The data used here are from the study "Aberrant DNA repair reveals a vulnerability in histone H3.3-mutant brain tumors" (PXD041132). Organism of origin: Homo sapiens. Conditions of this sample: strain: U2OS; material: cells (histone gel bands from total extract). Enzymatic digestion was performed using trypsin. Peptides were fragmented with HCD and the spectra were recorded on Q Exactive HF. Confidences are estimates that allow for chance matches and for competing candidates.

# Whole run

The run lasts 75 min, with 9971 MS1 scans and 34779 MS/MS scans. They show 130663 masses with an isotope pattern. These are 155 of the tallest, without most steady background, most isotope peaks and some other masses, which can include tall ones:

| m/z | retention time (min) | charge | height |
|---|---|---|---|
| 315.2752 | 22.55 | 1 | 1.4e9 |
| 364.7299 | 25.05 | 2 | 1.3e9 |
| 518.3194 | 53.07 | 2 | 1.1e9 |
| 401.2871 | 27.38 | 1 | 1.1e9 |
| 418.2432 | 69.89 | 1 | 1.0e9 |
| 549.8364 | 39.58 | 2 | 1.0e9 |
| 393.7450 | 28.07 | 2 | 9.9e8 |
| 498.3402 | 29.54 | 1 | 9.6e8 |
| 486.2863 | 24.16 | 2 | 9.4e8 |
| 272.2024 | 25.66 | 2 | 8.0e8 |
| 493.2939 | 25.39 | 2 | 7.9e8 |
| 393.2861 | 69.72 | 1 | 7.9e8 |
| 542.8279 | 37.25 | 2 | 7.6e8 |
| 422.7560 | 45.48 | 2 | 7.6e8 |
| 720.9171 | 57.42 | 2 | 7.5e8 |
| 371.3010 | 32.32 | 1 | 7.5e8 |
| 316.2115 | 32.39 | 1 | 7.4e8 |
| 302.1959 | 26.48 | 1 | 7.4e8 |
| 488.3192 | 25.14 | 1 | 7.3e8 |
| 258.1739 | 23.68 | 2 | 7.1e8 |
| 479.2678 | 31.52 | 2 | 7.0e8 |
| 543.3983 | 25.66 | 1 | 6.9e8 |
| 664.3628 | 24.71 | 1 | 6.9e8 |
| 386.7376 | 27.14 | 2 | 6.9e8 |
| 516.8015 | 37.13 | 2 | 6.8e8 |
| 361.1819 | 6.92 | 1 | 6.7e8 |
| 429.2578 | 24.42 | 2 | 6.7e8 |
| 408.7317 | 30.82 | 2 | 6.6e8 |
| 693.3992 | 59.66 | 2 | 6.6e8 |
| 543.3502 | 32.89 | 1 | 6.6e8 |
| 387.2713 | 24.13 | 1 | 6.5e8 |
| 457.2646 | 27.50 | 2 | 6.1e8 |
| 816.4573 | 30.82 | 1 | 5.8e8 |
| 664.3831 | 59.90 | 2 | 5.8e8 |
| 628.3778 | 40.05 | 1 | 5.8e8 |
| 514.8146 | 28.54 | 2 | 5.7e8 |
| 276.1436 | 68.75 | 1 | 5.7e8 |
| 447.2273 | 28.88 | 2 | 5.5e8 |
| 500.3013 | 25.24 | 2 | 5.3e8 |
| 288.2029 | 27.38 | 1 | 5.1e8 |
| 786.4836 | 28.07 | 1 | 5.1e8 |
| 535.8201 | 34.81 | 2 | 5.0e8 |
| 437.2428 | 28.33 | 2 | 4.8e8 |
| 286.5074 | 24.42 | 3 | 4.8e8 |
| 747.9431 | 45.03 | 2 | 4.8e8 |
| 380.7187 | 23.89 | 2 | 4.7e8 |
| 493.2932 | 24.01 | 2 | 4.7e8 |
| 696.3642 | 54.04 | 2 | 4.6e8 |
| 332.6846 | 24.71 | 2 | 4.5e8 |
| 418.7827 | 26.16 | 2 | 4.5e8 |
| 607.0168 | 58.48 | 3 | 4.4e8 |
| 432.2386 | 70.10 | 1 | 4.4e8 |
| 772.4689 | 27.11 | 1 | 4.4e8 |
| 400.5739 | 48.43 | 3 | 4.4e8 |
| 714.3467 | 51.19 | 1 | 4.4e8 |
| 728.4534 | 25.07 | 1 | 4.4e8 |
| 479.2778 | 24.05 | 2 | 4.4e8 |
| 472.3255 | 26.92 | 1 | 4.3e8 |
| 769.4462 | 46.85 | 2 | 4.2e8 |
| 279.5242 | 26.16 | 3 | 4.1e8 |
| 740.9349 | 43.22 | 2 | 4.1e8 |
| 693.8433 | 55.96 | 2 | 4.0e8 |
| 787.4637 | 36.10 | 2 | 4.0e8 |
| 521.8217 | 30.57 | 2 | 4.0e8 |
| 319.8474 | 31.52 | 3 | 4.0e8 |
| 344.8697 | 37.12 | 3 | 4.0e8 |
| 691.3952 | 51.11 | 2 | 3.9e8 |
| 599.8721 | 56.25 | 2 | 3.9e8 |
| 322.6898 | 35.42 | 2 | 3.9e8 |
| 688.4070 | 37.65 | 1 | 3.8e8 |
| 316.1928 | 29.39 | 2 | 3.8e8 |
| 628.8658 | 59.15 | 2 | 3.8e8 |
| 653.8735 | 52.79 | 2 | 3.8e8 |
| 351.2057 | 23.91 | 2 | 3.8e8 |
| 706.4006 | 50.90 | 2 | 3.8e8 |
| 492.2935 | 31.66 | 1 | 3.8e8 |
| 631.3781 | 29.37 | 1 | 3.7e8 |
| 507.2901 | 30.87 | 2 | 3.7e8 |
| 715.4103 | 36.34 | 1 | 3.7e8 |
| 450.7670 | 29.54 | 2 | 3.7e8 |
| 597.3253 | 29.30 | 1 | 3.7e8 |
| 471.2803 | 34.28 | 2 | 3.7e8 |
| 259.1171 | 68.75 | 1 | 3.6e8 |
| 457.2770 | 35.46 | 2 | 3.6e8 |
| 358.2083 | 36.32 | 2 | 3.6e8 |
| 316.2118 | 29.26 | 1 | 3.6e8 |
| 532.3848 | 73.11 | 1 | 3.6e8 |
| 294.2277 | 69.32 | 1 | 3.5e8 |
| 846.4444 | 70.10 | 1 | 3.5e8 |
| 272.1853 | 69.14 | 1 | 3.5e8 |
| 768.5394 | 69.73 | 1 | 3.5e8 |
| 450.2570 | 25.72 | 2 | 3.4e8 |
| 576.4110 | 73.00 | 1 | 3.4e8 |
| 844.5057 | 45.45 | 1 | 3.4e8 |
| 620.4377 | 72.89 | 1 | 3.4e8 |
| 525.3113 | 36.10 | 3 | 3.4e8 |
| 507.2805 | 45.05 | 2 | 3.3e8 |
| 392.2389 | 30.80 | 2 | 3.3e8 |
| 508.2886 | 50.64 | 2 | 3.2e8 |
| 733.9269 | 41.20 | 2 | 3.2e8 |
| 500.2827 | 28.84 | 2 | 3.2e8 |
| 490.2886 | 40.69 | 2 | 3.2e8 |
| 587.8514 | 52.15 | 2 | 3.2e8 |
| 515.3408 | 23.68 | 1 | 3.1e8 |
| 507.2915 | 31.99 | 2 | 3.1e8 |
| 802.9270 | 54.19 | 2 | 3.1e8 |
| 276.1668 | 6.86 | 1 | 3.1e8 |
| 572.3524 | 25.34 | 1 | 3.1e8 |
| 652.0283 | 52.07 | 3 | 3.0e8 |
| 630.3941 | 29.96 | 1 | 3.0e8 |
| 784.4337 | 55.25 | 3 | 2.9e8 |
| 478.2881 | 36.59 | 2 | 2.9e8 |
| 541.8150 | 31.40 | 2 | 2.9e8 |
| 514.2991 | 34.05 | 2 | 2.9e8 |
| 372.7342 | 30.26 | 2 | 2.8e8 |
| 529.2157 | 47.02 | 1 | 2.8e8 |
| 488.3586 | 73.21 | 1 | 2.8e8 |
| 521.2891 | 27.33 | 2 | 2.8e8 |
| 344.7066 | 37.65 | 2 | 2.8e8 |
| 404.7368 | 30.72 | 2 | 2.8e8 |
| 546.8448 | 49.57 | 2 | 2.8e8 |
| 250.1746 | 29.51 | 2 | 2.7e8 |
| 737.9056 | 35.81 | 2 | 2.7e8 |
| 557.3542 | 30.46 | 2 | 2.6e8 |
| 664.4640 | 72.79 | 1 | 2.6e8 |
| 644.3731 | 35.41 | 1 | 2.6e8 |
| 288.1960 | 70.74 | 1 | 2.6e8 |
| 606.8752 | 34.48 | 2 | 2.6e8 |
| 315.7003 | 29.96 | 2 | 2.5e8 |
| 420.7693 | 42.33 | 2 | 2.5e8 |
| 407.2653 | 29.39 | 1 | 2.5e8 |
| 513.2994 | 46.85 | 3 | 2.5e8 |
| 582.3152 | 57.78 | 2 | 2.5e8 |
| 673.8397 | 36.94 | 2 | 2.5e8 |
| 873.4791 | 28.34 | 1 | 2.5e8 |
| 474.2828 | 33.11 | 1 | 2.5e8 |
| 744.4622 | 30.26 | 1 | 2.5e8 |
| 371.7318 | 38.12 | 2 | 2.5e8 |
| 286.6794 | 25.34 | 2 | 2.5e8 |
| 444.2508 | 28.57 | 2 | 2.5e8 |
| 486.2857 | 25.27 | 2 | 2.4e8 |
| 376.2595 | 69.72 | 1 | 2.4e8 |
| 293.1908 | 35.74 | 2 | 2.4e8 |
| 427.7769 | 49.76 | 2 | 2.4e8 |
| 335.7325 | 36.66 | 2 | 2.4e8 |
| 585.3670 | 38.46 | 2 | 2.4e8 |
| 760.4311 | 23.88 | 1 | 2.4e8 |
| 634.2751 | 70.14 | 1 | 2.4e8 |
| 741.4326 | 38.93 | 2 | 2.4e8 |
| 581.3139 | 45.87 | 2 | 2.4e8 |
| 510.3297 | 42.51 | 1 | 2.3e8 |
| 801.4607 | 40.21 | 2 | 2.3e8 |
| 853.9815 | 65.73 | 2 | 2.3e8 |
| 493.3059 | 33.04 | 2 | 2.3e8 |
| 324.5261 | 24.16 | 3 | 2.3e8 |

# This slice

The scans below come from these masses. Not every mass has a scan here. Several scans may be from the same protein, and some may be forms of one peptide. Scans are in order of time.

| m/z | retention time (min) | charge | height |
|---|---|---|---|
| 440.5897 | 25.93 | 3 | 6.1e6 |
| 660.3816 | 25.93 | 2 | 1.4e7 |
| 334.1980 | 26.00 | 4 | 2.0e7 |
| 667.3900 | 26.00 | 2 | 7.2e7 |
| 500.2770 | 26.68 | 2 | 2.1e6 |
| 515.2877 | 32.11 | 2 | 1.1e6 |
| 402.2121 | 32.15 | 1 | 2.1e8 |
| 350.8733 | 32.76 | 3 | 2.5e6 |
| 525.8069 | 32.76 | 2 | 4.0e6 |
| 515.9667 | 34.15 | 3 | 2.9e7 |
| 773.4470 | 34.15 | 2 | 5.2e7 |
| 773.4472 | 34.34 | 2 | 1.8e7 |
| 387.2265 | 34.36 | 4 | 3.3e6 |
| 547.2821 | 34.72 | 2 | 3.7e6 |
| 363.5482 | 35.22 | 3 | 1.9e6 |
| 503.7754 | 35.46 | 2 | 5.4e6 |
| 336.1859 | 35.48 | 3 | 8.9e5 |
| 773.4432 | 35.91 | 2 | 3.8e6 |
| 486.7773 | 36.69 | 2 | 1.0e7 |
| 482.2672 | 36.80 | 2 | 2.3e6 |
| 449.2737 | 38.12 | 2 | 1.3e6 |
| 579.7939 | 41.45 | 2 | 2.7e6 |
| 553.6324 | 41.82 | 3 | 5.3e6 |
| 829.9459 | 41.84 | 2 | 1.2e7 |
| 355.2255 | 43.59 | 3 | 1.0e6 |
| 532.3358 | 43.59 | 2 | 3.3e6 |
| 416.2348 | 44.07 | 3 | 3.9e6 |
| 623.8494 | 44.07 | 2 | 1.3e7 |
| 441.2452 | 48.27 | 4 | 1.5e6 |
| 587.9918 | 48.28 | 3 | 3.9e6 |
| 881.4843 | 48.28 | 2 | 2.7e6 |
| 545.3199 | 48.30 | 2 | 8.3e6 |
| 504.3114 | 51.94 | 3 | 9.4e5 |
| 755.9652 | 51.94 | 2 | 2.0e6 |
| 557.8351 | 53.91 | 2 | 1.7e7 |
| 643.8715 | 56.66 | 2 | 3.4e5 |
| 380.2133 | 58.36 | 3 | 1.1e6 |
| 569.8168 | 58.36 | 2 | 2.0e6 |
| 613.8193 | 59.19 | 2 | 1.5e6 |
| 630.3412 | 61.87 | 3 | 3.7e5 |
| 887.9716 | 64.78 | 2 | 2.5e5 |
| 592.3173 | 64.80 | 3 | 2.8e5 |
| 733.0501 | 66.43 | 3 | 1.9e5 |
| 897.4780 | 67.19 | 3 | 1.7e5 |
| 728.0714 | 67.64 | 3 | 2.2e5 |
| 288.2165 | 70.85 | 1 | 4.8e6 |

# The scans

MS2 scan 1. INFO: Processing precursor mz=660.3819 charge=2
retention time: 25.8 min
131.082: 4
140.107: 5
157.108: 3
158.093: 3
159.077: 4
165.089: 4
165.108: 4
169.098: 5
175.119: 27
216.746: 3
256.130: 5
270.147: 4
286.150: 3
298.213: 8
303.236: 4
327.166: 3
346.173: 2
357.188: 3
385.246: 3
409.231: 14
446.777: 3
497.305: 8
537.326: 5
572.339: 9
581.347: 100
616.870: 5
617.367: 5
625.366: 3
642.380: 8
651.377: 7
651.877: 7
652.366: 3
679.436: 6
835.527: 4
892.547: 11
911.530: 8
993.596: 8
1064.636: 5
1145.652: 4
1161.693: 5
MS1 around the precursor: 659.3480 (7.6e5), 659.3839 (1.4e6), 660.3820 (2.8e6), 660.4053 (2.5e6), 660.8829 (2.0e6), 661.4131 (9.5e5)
Peak labels: a2 (131.082) | y1-H2O (157.108) | y1-NH3 (158.093) | b2 (159.077) | int. AP (169.098) | y1 (175.119) | b3 (256.130) | int. PAT (270.147) | b4 (327.166) | y3 (409.231) | y8(2+) (446.777) | y9(2+) (497.305) | y4 (537.326) | y11-H2O(2+) (572.339) | y11(2+) (581.347) | y12(2+) (616.870) | y12(2+) isotope (617.367) | p-H2O(2+) (651.377) | p-NH3(2+) (651.877) | y5 (679.436) | y7 (835.527) | y8 (892.547) | b10 (911.530) | y9 (993.596) | y10 (1064.636) | b12 (1145.652) | y11 (1161.693)
Candidate: SAPATGGVK[+14.0157]KPHR (prob. 0.85)

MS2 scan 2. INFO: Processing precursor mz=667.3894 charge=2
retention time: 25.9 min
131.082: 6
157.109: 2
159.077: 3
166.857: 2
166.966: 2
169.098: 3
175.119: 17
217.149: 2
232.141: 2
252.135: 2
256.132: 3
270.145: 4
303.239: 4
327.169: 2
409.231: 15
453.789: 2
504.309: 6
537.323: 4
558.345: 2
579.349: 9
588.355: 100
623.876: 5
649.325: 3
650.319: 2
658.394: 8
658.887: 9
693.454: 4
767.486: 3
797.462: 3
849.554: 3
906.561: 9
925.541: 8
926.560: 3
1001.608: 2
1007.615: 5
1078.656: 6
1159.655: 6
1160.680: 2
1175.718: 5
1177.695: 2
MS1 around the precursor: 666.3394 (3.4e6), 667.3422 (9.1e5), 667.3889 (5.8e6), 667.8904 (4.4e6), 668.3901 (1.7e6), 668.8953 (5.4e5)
Compared with scan 1, this peptide measures about 14.02 Da heavier. Recurring here: scan 1's b2, b3, b4, y1, y3 and y4. Moved by the same mass: that scan's b10 to 925.541, b12 to 1159.655, y5 to 693.454, y7 to 849.554, y8 to 906.561.
Peak labels: a2 (131.082) | y1-H2O (157.109) | b2 (159.077) | int. AP (169.098) | y1 (175.119) | int. PAT-H2O (252.135) | b3 (256.132) | int. PAT (270.145) | b4 (327.169) | y3 (409.231) | y8(2+) (453.789) | y9(2+) (504.309) | y4 (537.323) | y11-H2O(2+) (579.349) | y11(2+) (588.355) | y12(2+) (623.876) | p-H2O(2+) (658.394) | p-NH3(2+) (658.887) | y5 (693.454) | b9 (797.462) | y7 (849.554) | y8 (906.561) | b10 (925.541) | y9 (1007.615) | y10 (1078.656) | b12 (1159.655) | y11 (1175.718)
Candidate: SAPATGGVK[+28.0313]KPHR (prob. 0.90)

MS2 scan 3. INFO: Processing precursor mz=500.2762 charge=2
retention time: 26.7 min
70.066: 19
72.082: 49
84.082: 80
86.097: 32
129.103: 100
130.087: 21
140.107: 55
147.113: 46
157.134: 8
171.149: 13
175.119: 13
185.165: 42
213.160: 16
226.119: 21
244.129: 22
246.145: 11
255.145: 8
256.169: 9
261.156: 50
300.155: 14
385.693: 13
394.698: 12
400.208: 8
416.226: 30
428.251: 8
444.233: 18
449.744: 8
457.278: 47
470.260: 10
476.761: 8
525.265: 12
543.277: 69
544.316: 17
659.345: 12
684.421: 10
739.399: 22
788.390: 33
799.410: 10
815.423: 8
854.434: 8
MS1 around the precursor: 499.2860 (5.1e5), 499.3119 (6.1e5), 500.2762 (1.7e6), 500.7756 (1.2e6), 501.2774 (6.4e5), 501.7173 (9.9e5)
Peak labels: P immonium (70.066) | V immonium (72.082) | K-NH3 immonium (84.082) | y1-H2O (129.103) | y1-NH3 (130.087) | y1 (147.113) | a1 (157.134) | y2-NH3 (244.129) | y2 (261.156) | b2 (300.155) | b3 (428.251) | y4 (457.278) | b4-H2O (525.265) | b4 (543.277) | b6 (739.399) | y7 (815.423)
Candidate: K[+56.0262]DKDPVNK (prob. 0.75); or [+56.0262]-KDKDPVNK (prob. 0.10)
Too few site-determining ions to place the modification firmly.

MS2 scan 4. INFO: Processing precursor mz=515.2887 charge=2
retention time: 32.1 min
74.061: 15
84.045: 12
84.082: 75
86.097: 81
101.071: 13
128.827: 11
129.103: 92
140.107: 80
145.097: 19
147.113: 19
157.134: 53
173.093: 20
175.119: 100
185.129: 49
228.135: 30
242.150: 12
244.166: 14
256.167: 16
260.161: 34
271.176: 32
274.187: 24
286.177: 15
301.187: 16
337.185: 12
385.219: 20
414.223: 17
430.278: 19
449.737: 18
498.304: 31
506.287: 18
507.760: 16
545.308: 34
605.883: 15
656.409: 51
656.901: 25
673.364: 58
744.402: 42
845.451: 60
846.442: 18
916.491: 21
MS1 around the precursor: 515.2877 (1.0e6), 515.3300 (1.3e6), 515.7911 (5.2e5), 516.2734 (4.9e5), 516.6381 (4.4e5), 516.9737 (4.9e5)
Peak labels: T immonium (74.061) | Q-NH3 immonium (84.045) | L/I immonium (86.097) | Q immonium (101.071) | int. AT-CO (145.097) | a2 (157.134) | int. AT (173.093) | y1 (175.119) | b2 (185.129) | int. K[+56.0262]A (256.167) | b3 (286.177) | y5(2+) (337.185) | y7-H2O(2+) (414.223) | y3 (430.278) | y8-H2O(2+) (449.737) | p-H2O(2+) (506.287) | y4 (545.308) | y5 (673.364) | y6 (744.402) | y7 (845.451) | y8 (916.491)
Candidate: LATAQDK[+56.0262]AR (prob. 0.90)

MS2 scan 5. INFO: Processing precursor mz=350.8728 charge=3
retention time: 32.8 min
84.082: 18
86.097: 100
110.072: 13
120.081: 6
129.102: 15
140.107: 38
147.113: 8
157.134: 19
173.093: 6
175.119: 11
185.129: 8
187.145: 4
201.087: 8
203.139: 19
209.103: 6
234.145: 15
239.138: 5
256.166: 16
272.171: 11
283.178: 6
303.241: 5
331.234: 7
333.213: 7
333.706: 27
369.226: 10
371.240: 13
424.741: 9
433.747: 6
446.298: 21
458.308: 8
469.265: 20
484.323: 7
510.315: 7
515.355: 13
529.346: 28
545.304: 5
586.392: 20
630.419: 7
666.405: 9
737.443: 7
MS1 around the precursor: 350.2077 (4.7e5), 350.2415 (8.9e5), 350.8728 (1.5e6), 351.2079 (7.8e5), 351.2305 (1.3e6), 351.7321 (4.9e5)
Peak labels: L/I immonium (86.097) | H immonium (110.072) | a2 (157.134) | int. AE-CO (173.093) | y1 (175.119) | b2 (185.129) | int. AE (201.087) | int. AH (209.103) | int. AK[+56.0262] (256.166) | y5(2+) (333.706) | y6(2+) (369.226) | y7-H2O(2+) (424.741) | y7(2+) (433.747) | y3 (458.308) | y8(2+) (469.265) | y4 (529.346) | y5 (666.405) | y6 (737.443)
Candidate: LAEAHAK[+56.0262]VR (prob. 0.85)

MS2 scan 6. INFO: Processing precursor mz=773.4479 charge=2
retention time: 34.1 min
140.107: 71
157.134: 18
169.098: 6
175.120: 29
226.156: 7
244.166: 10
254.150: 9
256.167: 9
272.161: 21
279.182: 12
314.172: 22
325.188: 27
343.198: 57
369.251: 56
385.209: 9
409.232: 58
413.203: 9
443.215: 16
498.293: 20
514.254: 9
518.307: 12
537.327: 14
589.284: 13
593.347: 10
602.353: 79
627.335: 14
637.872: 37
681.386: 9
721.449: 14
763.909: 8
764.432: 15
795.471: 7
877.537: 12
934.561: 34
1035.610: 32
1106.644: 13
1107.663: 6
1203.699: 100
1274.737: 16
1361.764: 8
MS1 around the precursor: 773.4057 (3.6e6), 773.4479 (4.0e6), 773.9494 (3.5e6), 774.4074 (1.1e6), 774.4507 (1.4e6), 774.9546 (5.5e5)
Peak labels: a1 (157.134) | int. AP (169.098) | y1 (175.120) | int. KP (226.156) | a2 (244.166) | b2-H2O (254.150) | b2 (272.161) | b3-H2O (325.188) | b3 (343.198) | y3 (409.232) | y9(2+) (518.307) | y4 (537.327) | y11-H2O(2+) (593.347) | y11(2+) (602.353) | y12(2+) (637.872) | y13(2+) (681.386) | y5 (721.449) | y7 (877.537) | y8 (934.561) | y9 (1035.610) | y10 (1106.644) | y11 (1203.699) | y12 (1274.737) | y13 (1361.764)
Candidate: K[+56.0262]SAPATGGVK[+56.0262]KPHR (prob. 0.45); or [+56.0262]-KSAPATGGVK[+56.0262]KPHR (prob. 0.30); or K[+56.0262]SAPATGGVKK[+56.0262]PHR (prob. 0.15)
Too few site-determining ions to place the modification firmly.

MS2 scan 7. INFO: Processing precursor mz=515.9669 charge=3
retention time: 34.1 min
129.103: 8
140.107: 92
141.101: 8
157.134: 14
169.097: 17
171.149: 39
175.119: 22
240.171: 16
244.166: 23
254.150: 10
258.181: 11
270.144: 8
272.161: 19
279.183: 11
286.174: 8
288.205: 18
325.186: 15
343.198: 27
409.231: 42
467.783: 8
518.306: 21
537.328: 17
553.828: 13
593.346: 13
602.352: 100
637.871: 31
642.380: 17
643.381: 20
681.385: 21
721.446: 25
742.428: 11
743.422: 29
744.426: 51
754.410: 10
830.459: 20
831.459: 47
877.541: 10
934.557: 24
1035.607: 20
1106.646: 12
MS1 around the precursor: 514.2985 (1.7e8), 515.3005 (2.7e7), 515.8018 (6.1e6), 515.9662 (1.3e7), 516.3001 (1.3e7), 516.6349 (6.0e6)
Against scan 2, this peptide measures about 212.11 Da heavier. Shared peaks include scan 2's y1, y3 and y4.
Peak labels: a1 (157.134) | int. AP (169.097) | y1 (175.119) | a2 (244.166) | b2-H2O (254.150) | int. PAT (270.144) | b2 (272.161) | b3-H2O (325.186) | b3 (343.198) | y3 (409.231) | y8(2+) (467.783) | y9(2+) (518.306) | y4 (537.328) | y10(2+) (553.828) | y11-H2O(2+) (593.346) | y11(2+) (602.352) | y12(2+) (637.871) | y13(2+) (681.385) | y5 (721.446) | y7 (877.541) | y8 (934.557) | y9 (1035.607) | y10 (1106.646)
Candidate: K[+56.0262]SAPATGGVK[+56.0262]KPHR (prob. 0.60); or K[+56.0262]SAPATGGVKK[+56.0262]PHR (prob. 0.25); or [+56.0262]-KSAPATGGVK[+56.0262]KPHR (prob. 0.10)
Too few site-determining ions to place the modification firmly.

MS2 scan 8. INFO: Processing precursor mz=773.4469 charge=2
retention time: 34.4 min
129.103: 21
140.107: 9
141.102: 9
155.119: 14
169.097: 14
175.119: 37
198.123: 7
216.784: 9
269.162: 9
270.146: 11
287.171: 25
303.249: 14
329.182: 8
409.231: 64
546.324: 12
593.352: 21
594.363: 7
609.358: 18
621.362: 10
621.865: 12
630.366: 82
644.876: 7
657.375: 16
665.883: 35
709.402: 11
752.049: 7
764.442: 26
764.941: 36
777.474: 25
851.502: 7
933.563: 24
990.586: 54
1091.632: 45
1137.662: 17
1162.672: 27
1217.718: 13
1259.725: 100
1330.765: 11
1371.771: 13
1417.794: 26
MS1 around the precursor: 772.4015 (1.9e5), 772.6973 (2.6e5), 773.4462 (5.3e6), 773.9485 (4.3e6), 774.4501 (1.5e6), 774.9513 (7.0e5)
Relative to scan 2, the neutral mass is about 212.12 Da heavier. Recurring here: scan 2's y1 and y3. Moved by the same mass: that scan's b10 to 1137.662 (b11 here), b12 to 1371.771 (b13 here).
Peak labels: int. AP-CO (141.102) | int. AP (169.097) | y1 (175.119) | b2-H2O (198.123) | b3-H2O (269.162) | b3-NH3 (270.146) | b3 (287.171) | y3 (409.231) | y9(2+) (546.324) | y4 (593.352) | y11-H2O(2+) (621.362) | y11-H2O(2+) isotope (621.865) | y11(2+) (630.366) | y12-NH3(2+) (657.375) | y12(2+) (665.883) | y13(2+) (709.402) | p-H2O(2+) (764.442) | p-NH3(2+) (764.941) | y5 (777.474) | y7 (933.563) | y8 (990.586) | y9 (1091.632) | b11 (1137.662) | y10 (1162.672) | y11 (1259.725) | y12 (1330.765) | b13 (1371.771) | y13 (1417.794)
Candidate: KSAPATGGVK[+56.0262]K[+56.0262]PHR (prob. 0.90)

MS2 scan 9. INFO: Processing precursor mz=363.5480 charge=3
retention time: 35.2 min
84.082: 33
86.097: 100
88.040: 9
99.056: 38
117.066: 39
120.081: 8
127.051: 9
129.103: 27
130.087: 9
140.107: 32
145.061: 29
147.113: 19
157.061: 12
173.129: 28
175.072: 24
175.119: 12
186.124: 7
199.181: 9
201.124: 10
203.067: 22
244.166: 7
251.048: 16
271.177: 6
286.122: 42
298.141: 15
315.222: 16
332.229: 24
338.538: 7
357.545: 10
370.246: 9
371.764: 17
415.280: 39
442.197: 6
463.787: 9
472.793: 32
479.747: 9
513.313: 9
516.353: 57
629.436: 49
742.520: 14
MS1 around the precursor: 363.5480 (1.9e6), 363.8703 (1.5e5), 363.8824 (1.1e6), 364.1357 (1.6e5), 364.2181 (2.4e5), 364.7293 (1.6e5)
Peak labels: K-NH3 immonium (84.082) | L/I immonium (86.097) | D immonium (88.040) | a2 (117.066) | b2-H2O (127.051) | y1-H2O (129.103) | y1-NH3 (130.087) | b2 (145.061) | y1 (147.113) | int. SL-CO (173.129) | int. SD-CO (175.072) | int. GK (186.124) | int. SL (201.124) | int. SD (203.067) | y5(2+) (315.222) | y3 (332.229) | p-H2O(3+) (357.545) | int. K[+56.0262]GK (370.246) | y6(2+) (371.764) | y7(2+) (415.280) | b5-H2O (442.197) | y8-H2O(2+) (463.787) | y8(2+) (472.793) | y4 (516.353) | y5 (629.436) | y6 (742.520)
Candidate: GSDSLIK[+56.0262]GKK (prob. 0.80); or GSDSLIKGK[+56.0262]K (prob. 0.05)
Too few site-determining ions to place the modification firmly.

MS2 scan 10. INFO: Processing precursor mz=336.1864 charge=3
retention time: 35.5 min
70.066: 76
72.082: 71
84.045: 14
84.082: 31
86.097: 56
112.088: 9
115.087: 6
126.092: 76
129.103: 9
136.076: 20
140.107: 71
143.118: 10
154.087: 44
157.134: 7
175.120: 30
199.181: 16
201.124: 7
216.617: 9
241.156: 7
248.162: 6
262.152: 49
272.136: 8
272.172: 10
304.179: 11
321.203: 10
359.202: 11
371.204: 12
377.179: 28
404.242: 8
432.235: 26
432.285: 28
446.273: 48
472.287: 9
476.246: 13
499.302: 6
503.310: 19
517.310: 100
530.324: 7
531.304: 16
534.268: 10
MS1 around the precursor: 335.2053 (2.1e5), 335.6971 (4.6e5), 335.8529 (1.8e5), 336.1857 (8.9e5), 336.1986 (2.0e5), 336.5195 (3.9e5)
Peak labels: V immonium (72.082) | Q-NH3 immonium (84.045) | R-NH3 immonium (112.088) | y1 (175.120) | y2 (262.152) | b2 (304.179) | y3 (377.179) | a3 (404.242) | b3 (432.235) | y4 (476.246) | a4 (503.310) | b4 (531.304)
Candidate: RFQVVDSR (prob. 0.99)

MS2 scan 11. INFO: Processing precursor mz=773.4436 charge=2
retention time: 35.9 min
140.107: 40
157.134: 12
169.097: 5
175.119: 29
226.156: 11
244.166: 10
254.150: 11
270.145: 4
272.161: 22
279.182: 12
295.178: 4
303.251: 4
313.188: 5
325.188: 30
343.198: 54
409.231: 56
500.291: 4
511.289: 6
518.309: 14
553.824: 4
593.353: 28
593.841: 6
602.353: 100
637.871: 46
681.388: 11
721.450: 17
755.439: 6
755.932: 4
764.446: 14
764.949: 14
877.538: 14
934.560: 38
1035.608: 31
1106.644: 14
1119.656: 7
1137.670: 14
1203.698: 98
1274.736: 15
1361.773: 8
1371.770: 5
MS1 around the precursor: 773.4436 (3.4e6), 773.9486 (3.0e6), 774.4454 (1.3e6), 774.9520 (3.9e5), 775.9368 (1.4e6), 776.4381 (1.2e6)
Same precursor as scan 8. A modification may sit on another residue here, which would move the fragments between the two sites. Recurring here: scan 8's b11, b13, y1, y3 and y4.
Peak labels: a1 (157.134) | int. AP (169.097) | y1 (175.119) | a2 (244.166) | b2-H2O (254.150) | int. PAT (270.145) | b2 (272.161) | b3-H2O (325.188) | b3 (343.198) | y3 (409.231) | b5 (511.289) | y9(2+) (518.309) | y10(2+) (553.824) | y4 (593.353) | y11-NH3(2+) (593.841) | y11(2+) (602.353) | y12(2+) (637.871) | y13(2+) (681.388) | y5 (721.450) | p-H2O(2+) (764.446) | p-H2O(2+) isotope (764.949) | y7 (877.538) | y8 (934.560) | y9 (1035.608) | y10 (1106.644) | b11-H2O (1119.656) | b11 (1137.670) | y11 (1203.698) | y12 (1274.736) | y13 (1361.773) | b13 (1371.770)
Candidate: [+56.0262]-KSAPATGGVKK[+56.0262]PHR (prob. 0.60); or K[+56.0262]SAPATGGVKK[+56.0262]PHR (prob. 0.30)
Too few site-determining ions to place the modification firmly.

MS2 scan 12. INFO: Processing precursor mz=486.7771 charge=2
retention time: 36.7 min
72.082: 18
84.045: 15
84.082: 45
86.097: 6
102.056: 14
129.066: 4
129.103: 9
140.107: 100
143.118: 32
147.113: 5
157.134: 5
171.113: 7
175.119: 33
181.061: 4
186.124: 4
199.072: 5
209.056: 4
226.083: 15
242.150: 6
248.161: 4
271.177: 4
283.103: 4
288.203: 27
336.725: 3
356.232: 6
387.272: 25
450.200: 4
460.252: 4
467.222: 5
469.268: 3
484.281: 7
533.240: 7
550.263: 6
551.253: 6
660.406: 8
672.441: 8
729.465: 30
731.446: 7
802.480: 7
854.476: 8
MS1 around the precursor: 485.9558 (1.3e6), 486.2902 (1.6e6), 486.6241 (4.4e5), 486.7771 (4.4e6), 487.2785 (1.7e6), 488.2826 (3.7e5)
Peak labels: V immonium (72.082) | E-H2O immonium (84.045) | L/I immonium (86.097) | a1 (102.056) | y1 (175.119) | b2-H2O (226.083) | y2-NH3 (271.177) | b3-H2O (283.103) | y2 (288.203) | y5(2+) (336.725) | y6-H2O(2+) (356.232) | y3 (387.272) | b4-H2O (467.222) | y5 (672.441) | y6 (729.465)
Candidate: ENGK[+56.0262]TVIR (prob. 0.90)

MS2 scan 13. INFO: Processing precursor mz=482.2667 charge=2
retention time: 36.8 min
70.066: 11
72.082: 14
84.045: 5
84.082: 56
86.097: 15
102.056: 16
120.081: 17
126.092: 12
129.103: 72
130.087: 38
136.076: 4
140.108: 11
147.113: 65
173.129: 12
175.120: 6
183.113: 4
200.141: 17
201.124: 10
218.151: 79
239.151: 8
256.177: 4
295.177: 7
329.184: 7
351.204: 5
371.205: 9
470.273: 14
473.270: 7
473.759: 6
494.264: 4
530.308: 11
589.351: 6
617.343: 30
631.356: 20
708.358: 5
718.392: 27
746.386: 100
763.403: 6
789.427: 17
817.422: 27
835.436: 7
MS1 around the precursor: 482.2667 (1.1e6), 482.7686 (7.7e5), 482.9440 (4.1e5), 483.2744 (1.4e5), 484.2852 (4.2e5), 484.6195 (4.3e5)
Peak labels: V immonium (72.082) | E-H2O immonium (84.045) | K-NH3 immonium (84.082) | E immonium (102.056) | F immonium (120.081) | y1-H2O (129.103) | y1-NH3 (130.087) | y1 (147.113) | y2-H2O (200.141) | y2-NH3 (201.124) | y2 (218.151) | b2-NH3 (239.151) | b2 (256.177) | y3-H2O (329.184) | b3 (371.205) | b4 (470.273) | p-NH3(2+) (473.759) | y4 (494.264) | a5 (589.351) | b5 (617.343) | y6 (708.358) | a6 (718.392) | b6 (746.386) | a7 (789.427) | b7 (817.422)
Candidate: VRDVFEAK (prob. 0.99)

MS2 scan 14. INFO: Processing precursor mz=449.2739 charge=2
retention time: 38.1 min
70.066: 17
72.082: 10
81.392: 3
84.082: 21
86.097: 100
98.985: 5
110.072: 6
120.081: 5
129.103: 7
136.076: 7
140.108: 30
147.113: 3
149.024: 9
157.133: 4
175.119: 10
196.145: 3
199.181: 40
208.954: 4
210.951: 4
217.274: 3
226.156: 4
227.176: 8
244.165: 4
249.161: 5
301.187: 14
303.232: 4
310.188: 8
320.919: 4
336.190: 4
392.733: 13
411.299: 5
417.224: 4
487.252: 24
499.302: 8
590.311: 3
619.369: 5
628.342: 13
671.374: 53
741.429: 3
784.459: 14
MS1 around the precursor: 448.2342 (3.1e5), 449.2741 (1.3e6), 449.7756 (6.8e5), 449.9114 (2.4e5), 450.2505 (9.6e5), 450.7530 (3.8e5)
Peak labels: P immonium (70.066) | K-NH3 immonium (84.082) | L/I immonium (86.097) | y1-H2O (129.103) | y1 (147.113) | a2 (199.181) | y2-H2O (226.156) | b2 (227.176) | y2 (244.165) | y3 (301.187) | y6(2+) (336.190) | y7(2+) (392.733) | b3 (411.299) | y5 (487.252) | y6 (671.374) | y7 (784.459)
Candidate: LLK[+56.0262]GEGPK (prob. 0.90)

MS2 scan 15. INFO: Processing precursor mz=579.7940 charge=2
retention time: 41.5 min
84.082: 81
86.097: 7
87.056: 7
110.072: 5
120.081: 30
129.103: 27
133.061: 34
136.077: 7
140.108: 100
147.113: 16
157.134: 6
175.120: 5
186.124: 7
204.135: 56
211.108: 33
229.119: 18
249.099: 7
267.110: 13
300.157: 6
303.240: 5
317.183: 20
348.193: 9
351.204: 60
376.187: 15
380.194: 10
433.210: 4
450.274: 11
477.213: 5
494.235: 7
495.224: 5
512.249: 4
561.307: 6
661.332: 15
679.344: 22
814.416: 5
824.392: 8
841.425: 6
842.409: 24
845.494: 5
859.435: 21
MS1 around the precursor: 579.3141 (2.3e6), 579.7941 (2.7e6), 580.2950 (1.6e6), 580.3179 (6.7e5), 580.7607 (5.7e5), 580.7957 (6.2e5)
Peak labels: L/I immonium (86.097) | N immonium (87.056) | H immonium (110.072) | y1 (133.061) | Y immonium (136.077) | b2-H2O (249.099) | b2 (267.110) | y2-NH3 (300.157) | y2 (317.183) | b3 (380.194) | b4-H2O (477.213) | b4 (495.224) | b5-H2O (661.332) | b5 (679.344) | a6 (814.416) | b6-H2O (824.392) | b6 (842.409)
Candidate: EHIDK[+56.0262]YK[+56.0262]N (prob. 0.90)

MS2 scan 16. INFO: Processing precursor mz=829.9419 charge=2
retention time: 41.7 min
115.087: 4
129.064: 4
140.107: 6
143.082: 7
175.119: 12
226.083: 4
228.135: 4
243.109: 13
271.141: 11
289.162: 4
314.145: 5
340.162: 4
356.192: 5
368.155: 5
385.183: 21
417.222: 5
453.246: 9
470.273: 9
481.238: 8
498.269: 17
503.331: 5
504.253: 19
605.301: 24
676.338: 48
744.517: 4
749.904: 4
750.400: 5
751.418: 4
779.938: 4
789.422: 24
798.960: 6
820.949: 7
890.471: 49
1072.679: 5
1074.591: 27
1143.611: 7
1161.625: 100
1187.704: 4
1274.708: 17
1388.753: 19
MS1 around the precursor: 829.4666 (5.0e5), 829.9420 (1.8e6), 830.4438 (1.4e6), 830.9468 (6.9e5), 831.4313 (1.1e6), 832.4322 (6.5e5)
Peak labels: a2 (115.087) | b2 (143.082) | y1 (175.119) | int. NI (228.135) | int. QN (243.109) | b3 (271.141) | y2 (289.162) | int. AQN (314.145) | int. QNI (356.192) | b4-NH3 (368.155) | b4 (385.183) | y3 (417.222) | a5 (470.273) | b5-NH3 (481.238) | b5 (498.269) | y4 (504.253) | y5 (605.301) | y6 (676.338) | y13-H2O(2+) (749.904) | y13-NH3(2+) (750.400) | b7-H2O (751.418) | y7 (789.422) | y8 (890.471) | y9 (1074.591) | y10-H2O (1143.611) | y10 (1161.625) | y11 (1274.708) | y12 (1388.753)
Candidate: AAQNISK[+56.0262]TIATSQNR (prob. 0.90)

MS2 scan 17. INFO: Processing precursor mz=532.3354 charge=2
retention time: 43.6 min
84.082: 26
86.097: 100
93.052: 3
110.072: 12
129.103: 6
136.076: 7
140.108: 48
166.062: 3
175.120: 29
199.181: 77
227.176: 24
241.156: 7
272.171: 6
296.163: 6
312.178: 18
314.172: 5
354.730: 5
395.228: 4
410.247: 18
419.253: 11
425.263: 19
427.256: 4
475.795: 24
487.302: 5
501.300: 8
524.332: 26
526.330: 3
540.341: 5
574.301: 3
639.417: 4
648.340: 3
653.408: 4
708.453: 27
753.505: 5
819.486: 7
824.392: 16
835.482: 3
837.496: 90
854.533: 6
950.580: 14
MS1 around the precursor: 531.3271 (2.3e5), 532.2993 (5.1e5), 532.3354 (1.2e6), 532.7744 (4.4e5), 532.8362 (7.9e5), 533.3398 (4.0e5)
Peak labels: L/I immonium (86.097) | H immonium (110.072) | y1 (175.120) | a2 (199.181) | b2 (227.176) | int. EK[+56.0262]-H2O (296.163) | y2 (312.178) | int. EK[+56.0262] (314.172) | y5(2+) (354.730) | y6-H2O(2+) (410.247) | y6(2+) (419.253) | y3 (425.263) | int. IEK[+56.0262] (427.256) | y7(2+) (475.795) | y4 (524.332) | b4 (540.341) | y5 (708.453) | y6-H2O (819.486) | y6 (837.496) | y7 (950.580)
Candidate: IIEK[+56.0262]VIHR (prob. 0.90)

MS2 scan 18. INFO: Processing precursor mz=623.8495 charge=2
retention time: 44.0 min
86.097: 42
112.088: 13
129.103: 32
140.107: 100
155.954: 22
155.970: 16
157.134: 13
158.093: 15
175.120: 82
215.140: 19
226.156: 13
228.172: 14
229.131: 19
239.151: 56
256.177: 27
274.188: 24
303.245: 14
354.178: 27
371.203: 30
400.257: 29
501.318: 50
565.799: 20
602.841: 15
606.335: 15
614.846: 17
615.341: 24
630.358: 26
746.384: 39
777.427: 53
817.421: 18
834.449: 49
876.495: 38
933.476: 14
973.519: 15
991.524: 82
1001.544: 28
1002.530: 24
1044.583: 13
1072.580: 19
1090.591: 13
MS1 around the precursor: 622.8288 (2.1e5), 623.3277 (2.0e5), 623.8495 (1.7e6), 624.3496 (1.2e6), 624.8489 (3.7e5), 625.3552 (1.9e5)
Relative to scan 13, this peptide measures about 283.17 Da heavier. Recurring here: scan 13's b2, b3, b6 and b7. Moved by the same mass: that scan's y2 to 501.318 (y4 here), y4 to 777.427 (y6 here), y6 to 991.524 (y8 here).
Peak labels: R-NH3 immonium (112.088) | y1-NH3 (158.093) | y1 (175.120) | y2-NH3 (229.131) | b2-NH3 (239.151) | b2 (256.177) | b3-NH3 (354.178) | b3 (371.203) | y4 (501.318) | y9-NH3(2+) (565.799) | p-H2O(2+) (614.846) | p-NH3(2+) (615.341) | y5 (630.358) | b6 (746.384) | y6 (777.427) | b7 (817.421) | y7 (876.495) | y8-H2O (973.519) | y8 (991.524) | b8 (1001.544) | a9 (1044.583) | b9 (1072.580)
Candidate: VRDVFEAK[+56.0262]AR (prob. 0.90)

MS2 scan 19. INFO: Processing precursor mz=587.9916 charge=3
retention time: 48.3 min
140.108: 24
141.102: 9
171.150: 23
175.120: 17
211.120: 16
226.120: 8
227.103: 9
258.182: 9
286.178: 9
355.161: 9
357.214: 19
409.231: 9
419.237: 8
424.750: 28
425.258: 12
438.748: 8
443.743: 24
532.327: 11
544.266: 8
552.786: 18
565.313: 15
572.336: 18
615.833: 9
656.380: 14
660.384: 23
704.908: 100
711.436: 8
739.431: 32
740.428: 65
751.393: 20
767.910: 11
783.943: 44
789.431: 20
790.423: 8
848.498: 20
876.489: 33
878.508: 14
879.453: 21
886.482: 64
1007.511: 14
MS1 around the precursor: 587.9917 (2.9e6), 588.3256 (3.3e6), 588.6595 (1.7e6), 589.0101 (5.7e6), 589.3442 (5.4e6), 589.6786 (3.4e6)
Peak labels: y1 (175.120) | b2-NH3 (211.120) | int. PEQ (355.161) | y3 (419.237) | b7(2+) (438.748) | y7(2+) (443.743) | y4 (532.327) | b10(2+) (615.833) | y5 (660.384) | a6 (711.436) | b6 (739.431) | y12(2+) (767.910) | y6 (789.431) | a7 (848.498) | b7 (876.489) | y7 (886.482)
Candidate: ARPVMK[+56.0262]HPEQIFPR (prob. 0.90)

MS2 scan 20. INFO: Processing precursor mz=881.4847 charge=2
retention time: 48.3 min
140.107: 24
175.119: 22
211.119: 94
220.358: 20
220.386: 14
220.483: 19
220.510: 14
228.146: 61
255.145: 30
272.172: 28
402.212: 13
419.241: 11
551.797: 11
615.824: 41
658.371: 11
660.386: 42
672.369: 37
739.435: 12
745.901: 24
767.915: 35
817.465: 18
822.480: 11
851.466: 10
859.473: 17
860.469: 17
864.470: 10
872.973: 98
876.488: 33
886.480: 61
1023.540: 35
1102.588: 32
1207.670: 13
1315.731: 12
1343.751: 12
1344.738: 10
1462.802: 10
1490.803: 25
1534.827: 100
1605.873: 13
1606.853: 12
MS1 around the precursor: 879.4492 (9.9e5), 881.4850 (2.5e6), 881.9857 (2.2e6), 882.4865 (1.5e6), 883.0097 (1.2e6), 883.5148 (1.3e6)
Same neutral mass as scan 19, in a different charge state and at about the same time. The peaks in common include scan 19's b6, b7, b10(2+), y1, y3, y5, y7 and y12(2+).
Peak labels: y1 (175.119) | b2-NH3 (211.119) | b2 (228.146) | y2-NH3 (255.145) | y2 (272.172) | y3-NH3 (402.212) | y3 (419.241) | b9(2+) (551.797) | b10(2+) (615.824) | y5 (660.386) | b11(2+) (672.369) | b6 (739.435) | b12(2+) (745.901) | y12(2+) (767.915) | b7-NH3 (859.473) | b7-NH3 isotope (860.469) | p-NH3(2+) (872.973) | b7 (876.488) | y7 (886.480) | y8 (1023.540) | b9 (1102.588) | y9 (1207.670) | a12 (1462.802) | b12 (1490.803) | y12 (1534.827)
Candidate: ARPVMK[+56.0262]HPEQIFPR (prob. 0.90)

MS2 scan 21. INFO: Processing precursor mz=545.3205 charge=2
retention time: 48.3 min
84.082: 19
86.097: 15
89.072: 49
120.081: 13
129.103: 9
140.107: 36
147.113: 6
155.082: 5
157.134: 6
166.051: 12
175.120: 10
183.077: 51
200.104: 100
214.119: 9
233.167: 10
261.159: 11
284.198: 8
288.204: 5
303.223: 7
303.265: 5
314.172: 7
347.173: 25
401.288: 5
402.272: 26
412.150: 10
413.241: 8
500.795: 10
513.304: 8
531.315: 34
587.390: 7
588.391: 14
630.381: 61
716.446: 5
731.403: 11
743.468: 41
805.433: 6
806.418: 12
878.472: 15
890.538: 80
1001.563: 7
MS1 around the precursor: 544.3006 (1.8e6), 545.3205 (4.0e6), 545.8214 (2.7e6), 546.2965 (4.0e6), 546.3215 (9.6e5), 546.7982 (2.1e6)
Peak labels: K-NH3 immonium (84.082) | L/I immonium (86.097) | F immonium (120.081) | y1-H2O (129.103) | y1 (147.113) | b2-NH3 (183.077) | b2 (200.104) | int. FL-CO (233.167) | int. FL (261.159) | int. EK[+56.0262] (314.172) | b3 (347.173) | y3 (402.272) | int. VEK[+56.0262] (413.241) | y8-H2O(2+) (500.795) | y4-H2O (513.304) | y4 (531.315) | y5 (630.381) | y6 (743.468) | y7 (890.538) | y8-NH3 (1001.563)
Candidate: AQFLVEK[+56.0262]AK (prob. 0.90)

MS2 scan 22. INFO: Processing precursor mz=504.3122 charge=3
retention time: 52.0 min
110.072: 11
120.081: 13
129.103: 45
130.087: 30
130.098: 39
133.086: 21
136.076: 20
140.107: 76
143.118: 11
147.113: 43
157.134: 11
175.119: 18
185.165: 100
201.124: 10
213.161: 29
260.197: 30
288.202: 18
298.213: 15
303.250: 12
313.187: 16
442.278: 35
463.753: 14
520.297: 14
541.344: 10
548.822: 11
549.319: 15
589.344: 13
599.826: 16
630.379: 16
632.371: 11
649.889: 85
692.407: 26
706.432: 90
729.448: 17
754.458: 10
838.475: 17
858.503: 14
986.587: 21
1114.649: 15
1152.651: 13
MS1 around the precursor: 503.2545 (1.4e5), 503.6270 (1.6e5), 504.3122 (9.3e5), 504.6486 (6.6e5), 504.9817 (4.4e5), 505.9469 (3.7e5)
Peak labels: y1-H2O (129.103) | y1-NH3 (130.087) | y1 (147.113) | a2 (185.165) | b2 (213.161) | y2 (260.197) | int. LK[+56.0262] (298.213) | int. K[+56.0262]Q (313.187) | y9-H2O(2+) (548.822) | y9-NH3(2+) (549.319) | y5 (630.379) | y10(2+) (649.889) | y11(2+) (706.432) | y6 (729.448) | y7 (858.503) | y8 (986.587) | y9 (1114.649)
Candidate: VLK[+56.0262]QKEVEQLIK (prob. 0.90)

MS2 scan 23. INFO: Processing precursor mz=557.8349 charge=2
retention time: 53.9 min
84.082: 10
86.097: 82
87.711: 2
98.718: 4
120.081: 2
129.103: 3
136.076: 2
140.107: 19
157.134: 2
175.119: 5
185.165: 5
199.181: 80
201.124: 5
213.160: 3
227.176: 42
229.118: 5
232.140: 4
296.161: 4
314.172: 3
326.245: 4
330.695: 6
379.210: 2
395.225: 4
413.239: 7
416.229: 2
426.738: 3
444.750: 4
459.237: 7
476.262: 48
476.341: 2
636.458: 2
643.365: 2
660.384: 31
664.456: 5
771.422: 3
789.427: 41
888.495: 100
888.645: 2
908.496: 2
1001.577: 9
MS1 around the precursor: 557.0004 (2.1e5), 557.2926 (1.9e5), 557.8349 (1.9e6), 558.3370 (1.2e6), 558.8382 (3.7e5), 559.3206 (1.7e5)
Peak labels: L/I immonium (86.097) | F immonium (120.081) | y1 (175.119) | int. IV-CO (185.165) | a2 (199.181) | int. VE-CO (201.124) | int. IV (213.160) | b2 (227.176) | int. VE (229.118) | y2 (232.140) | int. EK[+56.0262]-H2O (296.161) | int. EK[+56.0262] (314.172) | b3 (326.245) | y5(2+) (330.695) | y3 (379.210) | int. VEK[+56.0262] (413.239) | y7(2+) (444.750) | y4-NH3 (459.237) | y4 (476.262) | y5 (660.384) | y6-H2O (771.422) | y6 (789.427) | y7 (888.495) | y8 (1001.577)
Candidate: IIVEK[+56.0262]PFGR (prob. 0.90)

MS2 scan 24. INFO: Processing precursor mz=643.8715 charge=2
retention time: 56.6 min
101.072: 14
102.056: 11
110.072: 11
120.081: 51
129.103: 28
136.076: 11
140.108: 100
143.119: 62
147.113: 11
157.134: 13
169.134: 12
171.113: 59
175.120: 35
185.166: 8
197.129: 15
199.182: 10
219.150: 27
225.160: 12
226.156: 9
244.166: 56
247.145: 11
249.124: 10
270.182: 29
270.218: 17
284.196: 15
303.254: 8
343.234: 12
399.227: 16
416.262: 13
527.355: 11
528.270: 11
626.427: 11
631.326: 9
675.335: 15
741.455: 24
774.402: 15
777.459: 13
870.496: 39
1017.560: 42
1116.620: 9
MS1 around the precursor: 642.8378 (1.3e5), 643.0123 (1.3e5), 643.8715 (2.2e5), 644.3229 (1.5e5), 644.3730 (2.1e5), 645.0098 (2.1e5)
Peak labels: E immonium (102.056) | F immonium (120.081) | y1-H2O (129.103) | a2 (143.119) | y1 (147.113) | int. VP-CO (169.134) | b2 (171.113) | int. VP (197.129) | int. VF-CO (219.150) | y2-H2O (226.156) | y2 (244.166) | int. VF (247.145) | b3 (270.182) | int. VK[+56.0262] (284.196) | y3 (343.234) | int. DVK[+56.0262] (399.227) | y4 (527.355) | int. EDVK[+56.0262] (528.270) | y5 (626.427) | y6 (741.455) | y7 (870.496) | y8 (1017.560) | y9 (1116.620)
Candidate: GIVFEDVK[+56.0262]VPK (prob. 0.90)

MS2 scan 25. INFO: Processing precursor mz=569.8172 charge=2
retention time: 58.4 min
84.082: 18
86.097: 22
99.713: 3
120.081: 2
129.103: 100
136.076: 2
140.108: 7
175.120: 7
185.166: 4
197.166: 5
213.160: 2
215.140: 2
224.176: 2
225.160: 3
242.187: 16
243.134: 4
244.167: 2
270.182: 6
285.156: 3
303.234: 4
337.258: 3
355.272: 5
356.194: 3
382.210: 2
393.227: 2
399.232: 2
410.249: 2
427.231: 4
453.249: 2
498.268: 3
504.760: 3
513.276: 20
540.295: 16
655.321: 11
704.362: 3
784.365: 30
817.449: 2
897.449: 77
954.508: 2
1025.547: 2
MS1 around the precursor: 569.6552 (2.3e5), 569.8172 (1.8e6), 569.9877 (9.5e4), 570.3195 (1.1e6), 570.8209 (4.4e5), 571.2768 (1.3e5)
Peak labels: K-NH3 immonium (84.082) | L/I immonium (86.097) | F immonium (120.081) | y1 (175.120) | int. LE-CO (215.140) | b2-H2O (224.176) | b2-NH3 (225.160) | b2 (242.187) | int. LE (243.134) | b3-H2O (337.258) | b3 (355.272) | y3 (393.227) | y8-NH3(2+) (504.760) | y8(2+) (513.276) | y4 (540.295) | y5 (655.321) | y6 (784.365) | y7 (897.449) | y8 (1025.547)
Candidate: LKLEDFFAR (prob. 0.99)

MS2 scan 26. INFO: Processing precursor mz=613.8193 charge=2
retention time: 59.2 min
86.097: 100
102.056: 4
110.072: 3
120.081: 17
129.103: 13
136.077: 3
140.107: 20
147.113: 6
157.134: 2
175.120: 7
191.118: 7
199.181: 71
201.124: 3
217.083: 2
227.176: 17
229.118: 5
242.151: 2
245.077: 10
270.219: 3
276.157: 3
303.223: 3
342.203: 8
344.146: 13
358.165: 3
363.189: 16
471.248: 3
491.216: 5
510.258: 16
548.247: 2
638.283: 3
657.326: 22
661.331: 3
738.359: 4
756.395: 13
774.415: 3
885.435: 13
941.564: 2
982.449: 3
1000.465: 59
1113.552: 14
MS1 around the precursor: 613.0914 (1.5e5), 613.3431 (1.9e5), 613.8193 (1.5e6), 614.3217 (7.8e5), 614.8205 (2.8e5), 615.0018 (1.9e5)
Peak labels: L/I immonium (86.097) | E immonium (102.056) | F immonium (120.081) | y1-H2O (129.103) | y1 (147.113) | a2 (199.181) | int. LD-CO (201.124) | int. SE (217.083) | b2 (227.176) | int. LD (229.118) | int. DE (245.077) | y2 (276.157) | b3 (342.203) | int. DEV (344.146) | int. LDE (358.165) | y3 (363.189) | b4 (471.248) | int. DEVF (491.216) | y4 (510.258) | y5 (657.326) | y6 (756.395) | y7 (885.435) | y8-H2O (982.449) | y8 (1000.465) | y9 (1113.552)
Candidate: LLDEVFFSEK (prob. 0.99)

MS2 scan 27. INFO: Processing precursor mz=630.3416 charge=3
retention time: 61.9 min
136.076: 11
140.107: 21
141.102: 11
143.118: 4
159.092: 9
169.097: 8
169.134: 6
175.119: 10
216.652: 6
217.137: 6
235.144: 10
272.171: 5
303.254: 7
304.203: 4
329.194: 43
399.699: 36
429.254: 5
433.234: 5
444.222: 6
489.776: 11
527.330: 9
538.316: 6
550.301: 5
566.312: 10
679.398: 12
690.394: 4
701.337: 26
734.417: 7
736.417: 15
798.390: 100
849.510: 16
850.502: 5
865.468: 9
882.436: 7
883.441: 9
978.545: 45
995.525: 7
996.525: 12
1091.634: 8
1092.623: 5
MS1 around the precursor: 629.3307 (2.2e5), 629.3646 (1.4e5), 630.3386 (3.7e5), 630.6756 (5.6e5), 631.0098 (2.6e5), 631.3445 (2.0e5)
Peak labels: int. PA-CO (141.102) | W immonium (159.092) | int. PA (169.097) | y1 (175.119) | a2 (217.137) | y2 (272.171) | y3 (329.194) | y7(2+) (399.699) | b3 (429.254) | y4 (444.222) | b8(2+) (489.776) | a4 (538.316) | b4 (566.312) | b5 (679.398) | y6 (701.337) | b6 (736.417) | y7 (798.390) | b7 (849.510) | b8 (978.545) | b9 (1091.634)
Candidate: LMK[+56.0262]HLGLEIPAWDGPR (prob. 0.90)

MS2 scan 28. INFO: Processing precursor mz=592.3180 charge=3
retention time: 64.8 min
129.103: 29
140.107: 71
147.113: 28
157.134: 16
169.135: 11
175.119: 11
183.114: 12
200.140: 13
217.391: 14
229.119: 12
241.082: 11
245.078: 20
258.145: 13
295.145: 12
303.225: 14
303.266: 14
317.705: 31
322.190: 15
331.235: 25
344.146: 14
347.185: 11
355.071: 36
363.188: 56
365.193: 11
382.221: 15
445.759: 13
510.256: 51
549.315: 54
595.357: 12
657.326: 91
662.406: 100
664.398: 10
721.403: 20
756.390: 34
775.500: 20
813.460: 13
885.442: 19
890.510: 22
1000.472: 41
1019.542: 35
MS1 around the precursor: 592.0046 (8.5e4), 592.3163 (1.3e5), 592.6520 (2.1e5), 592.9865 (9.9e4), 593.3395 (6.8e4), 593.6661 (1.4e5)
Against scan 26, the neutral mass is about 548.31 Da heavier. The peaks in common include that scan's y1, y3, y4, y5, y6, y7 and y8. Moved by the same mass: that scan's b3 to 890.510 (b7 here).
Peak labels: y1-H2O (129.103) | y1 (147.113) | a2 (200.140) | int. LD (229.119) | int. DE (245.078) | y2-H2O (258.145) | int. FF (295.145) | int. HK[+56.0262] (322.190) | int. DEV (344.146) | b3-H2O (347.185) | y3 (363.188) | b3 (365.193) | b7(2+) (445.759) | y4 (510.256) | b4 (549.315) | y5 (657.326) | b5 (662.406) | y6 (756.390) | y7 (885.442) | b7 (890.510) | y8 (1000.472)
Candidate: NIHK[+56.0262]LLDEVFFSEK (prob. 0.90)

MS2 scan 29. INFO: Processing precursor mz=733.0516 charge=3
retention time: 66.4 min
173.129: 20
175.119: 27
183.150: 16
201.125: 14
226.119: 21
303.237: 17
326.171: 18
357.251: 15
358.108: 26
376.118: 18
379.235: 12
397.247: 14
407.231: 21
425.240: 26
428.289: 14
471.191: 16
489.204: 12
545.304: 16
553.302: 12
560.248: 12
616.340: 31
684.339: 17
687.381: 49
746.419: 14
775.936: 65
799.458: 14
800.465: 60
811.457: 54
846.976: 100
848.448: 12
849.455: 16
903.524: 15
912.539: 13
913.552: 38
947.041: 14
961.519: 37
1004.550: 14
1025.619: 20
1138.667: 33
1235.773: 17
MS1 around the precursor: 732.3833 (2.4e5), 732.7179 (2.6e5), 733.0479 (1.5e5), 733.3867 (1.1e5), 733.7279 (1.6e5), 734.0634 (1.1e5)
Peak labels: y1 (175.119) | y13(2+) (775.936) | y14(2+) (811.457) | y15(2+) (846.976) | y16(2+) (903.524) | y17(2+) (947.041) | y18(2+) (1004.550)
Candidate: [+42.0106]-M[+15.9949]DSLAAPQDRLVEQLLSPR (prob. 0.90)

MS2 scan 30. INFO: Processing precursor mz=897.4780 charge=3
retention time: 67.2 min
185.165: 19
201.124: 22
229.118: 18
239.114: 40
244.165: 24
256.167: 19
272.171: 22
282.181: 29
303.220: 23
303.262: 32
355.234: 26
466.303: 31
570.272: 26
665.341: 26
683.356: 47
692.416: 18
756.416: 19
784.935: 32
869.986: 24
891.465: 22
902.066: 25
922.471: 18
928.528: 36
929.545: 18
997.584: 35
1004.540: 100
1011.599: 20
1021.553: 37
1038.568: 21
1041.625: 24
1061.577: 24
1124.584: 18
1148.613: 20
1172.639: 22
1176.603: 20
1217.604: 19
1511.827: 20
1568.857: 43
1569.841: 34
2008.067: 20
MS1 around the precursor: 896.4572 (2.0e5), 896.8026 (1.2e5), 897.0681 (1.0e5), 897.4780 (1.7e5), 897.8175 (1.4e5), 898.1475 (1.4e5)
Peak labels: int. TV (201.124) | b2 (239.114) | b5 (570.272) | b6-H2O (665.341) | b6 (683.356) | y5 (692.416) | y12(2+) (756.416) | y13(2+) (784.935) | y15(2+) (869.986) | p-H2O(3+) (891.465) | y7 (928.528) | y18(2+) (1004.540) | y8 (1041.625) | y9 (1172.639) | b22-NH3(2+) (1176.603) | y12 (1511.827) | y13 (1568.857) | y18 (2008.067)
Candidate: HTVTMIPGDGIGPELMLHVK[+56.0262]SVFR (prob. 0.30)

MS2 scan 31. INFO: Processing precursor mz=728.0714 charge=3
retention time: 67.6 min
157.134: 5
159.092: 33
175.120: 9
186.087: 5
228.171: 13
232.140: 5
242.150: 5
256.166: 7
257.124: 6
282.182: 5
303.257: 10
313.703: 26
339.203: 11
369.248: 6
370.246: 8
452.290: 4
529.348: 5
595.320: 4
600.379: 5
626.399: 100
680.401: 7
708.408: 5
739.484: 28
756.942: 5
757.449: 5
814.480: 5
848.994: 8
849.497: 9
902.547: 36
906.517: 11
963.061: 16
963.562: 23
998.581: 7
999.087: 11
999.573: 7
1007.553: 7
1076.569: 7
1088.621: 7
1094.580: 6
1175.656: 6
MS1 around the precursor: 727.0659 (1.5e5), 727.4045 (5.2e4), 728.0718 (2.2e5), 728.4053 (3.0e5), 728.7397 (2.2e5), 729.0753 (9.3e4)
Peak labels: W immonium (159.092) | y1 (175.120) | int. GQ (186.087) | y2 (232.140) | int. LQ (242.150) | b3 (257.124) | int. PK[+56.0262] (282.182) | y5(2+) (313.703) | int. QPL (339.203) | y6(2+) (370.246) | int. PLQL (452.290) | y4 (529.348) | b6 (595.320) | y5 (626.399) | int. PLQLLD (680.401) | b7 (708.408) | y6 (739.484) | y7 (902.547) | y15-NH3(2+) (906.517) | b10 (1007.553) | b11-H2O (1076.569) | y8 (1088.621) | b11 (1094.580) | y9 (1175.656)
Candidate: AGQPLQLLDASWYLPK[+56.0262]LGR (prob. 0.90)

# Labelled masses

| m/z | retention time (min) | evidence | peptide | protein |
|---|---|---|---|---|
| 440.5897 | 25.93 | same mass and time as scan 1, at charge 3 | SAPATGGVK[+14.0157]KPHR | H3C1 (or a close relative) |
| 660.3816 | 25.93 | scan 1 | SAPATGGVK[+14.0157]KPHR | H3C1 (or a close relative) |
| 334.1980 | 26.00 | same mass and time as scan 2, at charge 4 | SAPATGGVK[+28.0313]KPHR | H3C1 (or a close relative) |
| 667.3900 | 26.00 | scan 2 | SAPATGGVK[+28.0313]KPHR | H3C1 (or a close relative) |
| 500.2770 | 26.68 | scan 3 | K[+56.0262]DKDPVNK (site uncertain) | RPS25 |
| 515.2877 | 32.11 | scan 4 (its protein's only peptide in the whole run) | LATAQDK[+56.0262]AR | ABT1 (rests on one peptide) |
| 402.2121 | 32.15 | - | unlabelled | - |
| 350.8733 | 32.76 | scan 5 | LAEAHAK[+56.0262]VR | MCM4 |
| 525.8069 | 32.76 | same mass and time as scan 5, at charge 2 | LAEAHAK[+56.0262]VR | MCM4 |
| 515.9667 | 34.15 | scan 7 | K[+56.0262]SAPATGGVK[+56.0262]KPHR (site uncertain) | H3C1 (or a close relative) |
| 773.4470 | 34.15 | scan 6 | K[+56.0262]SAPATGGVK[+56.0262]KPHR (site uncertain) | H3C1 (or a close relative) |
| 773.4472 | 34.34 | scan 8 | KSAPATGGVK[+56.0262]K[+56.0262]PHR | H3C1 (or a close relative) |
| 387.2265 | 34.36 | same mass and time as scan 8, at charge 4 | KSAPATGGVK[+56.0262]K[+56.0262]PHR | H3C1 (or a close relative) |
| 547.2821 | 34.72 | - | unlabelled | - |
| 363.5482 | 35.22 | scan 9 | GSDSLIK[+56.0262]GKK (site uncertain) | PHB2 |
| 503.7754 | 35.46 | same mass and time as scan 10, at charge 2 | RFQVVDSR | MPST |
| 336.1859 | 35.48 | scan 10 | RFQVVDSR | MPST |
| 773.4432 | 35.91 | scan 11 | [+56.0262]-KSAPATGGVKK[+56.0262]PHR (site uncertain) | H3C1 (or a close relative) |
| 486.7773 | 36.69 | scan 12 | ENGK[+56.0262]TVIR | PSMA4 |
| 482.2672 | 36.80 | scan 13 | VRDVFEAK | IMPDH2 |
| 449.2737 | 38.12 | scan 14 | LLK[+56.0262]GEGPK | CRABP2 |
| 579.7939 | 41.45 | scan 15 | EHIDK[+56.0262]YK[+56.0262]N | ACADM |
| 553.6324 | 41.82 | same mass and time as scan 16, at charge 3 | AAQNISK[+56.0262]TIATSQNR | PHB2 |
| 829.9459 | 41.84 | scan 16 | AAQNISK[+56.0262]TIATSQNR | PHB2 |
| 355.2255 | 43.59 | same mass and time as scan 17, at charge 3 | IIEK[+56.0262]VIHR | MCM6 |
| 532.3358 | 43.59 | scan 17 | IIEK[+56.0262]VIHR | MCM6 |
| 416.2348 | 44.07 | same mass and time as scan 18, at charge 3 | VRDVFEAK[+56.0262]AR | IMPDH2 |
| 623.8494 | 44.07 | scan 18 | VRDVFEAK[+56.0262]AR | IMPDH2 |
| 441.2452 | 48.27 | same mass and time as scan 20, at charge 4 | ARPVMK[+56.0262]HPEQIFPR | MRPS9 |
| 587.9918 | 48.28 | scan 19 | ARPVMK[+56.0262]HPEQIFPR | MRPS9 |
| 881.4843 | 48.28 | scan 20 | ARPVMK[+56.0262]HPEQIFPR | MRPS9 |
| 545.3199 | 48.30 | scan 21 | AQFLVEK[+56.0262]AK | PHB2 |
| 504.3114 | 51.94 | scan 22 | VLK[+56.0262]QKEVEQLIK | PSMA4 |
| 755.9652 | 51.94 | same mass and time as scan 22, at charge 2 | VLK[+56.0262]QKEVEQLIK | PSMA4 |
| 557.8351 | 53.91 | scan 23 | IIVEK[+56.0262]PFGR | G6PD |
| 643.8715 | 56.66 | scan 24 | GIVFEDVK[+56.0262]VPK | ACADM |
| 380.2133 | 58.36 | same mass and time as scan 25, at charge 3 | LKLEDFFAR | G6PD |
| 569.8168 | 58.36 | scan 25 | LKLEDFFAR | G6PD |
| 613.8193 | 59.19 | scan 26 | LLDEVFFSEK | PSMA4 |
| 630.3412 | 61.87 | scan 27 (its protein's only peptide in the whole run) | LMK[+56.0262]HLGLEIPAWDGPR | SIRT6 (rests on one peptide) |
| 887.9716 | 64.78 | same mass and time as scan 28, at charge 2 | NIHK[+56.0262]LLDEVFFSEK | PSMA4 |
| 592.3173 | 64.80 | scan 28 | NIHK[+56.0262]LLDEVFFSEK | PSMA4 |
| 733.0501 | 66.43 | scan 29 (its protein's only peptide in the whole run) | [+42.0106]-M[+15.9949]DSLAAPQDRLVEQLLSPR | SEPTIN5 (rests on one peptide) |
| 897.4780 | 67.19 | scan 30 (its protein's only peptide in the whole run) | HTVTMIPGDGIGPELMLHVK[+56.0262]SVFR (only a guess) | IDH3G, if the peptide is right (rests on one peptide) |
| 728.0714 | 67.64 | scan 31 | AGQPLQLLDASWYLPK[+56.0262]LGR | MPST |
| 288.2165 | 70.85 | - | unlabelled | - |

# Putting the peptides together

- Scans 1, 2, 6, 7, 8 and 11: 2 peptides of Histone H3.1 (H3C1, P68431). These scans cover residues 28-41 of its 136 residues. Each could also come from a close relative.
- Scans 9, 16 and 21: 3 peptides of Prohibitin-2 (PHB2, Q99623). These scans cover residues 210-218, 256-270 and 290-299 of its 299 residues.
- Scans 10 and 31: 2 peptides of 3-mercaptopyruvate sulfurtransferase (MPST, P25325). These scans cover residues 25-43 and 177-184 of its 297 residues.
- Scans 12, 22, 26 and 28: 4 peptides of Proteasome subunit alpha type-4 (PSMA4, P25789). These scans cover residues 51-64 and 219-238 of its 261 residues.
- Scans 13 and 18: 2 peptides of Inosine-5'-monophosphate dehydrogenase 2 (IMPDH2, P12268). These scans cover residues 127-136 of its 514 residues.
- Scans 15 and 24: 2 peptides of Medium-chain specific acyl-CoA dehydrogenase, mitochondrial (ACADM, P11310). These scans cover residues 249-259 and 414-421 of its 421 residues.
- Scans 23 and 25: 2 peptides of Glucose-6-phosphate 1-dehydrogenase (G6PD, P11413). These scans cover residues 96-104 and 167-175 of its 515 residues.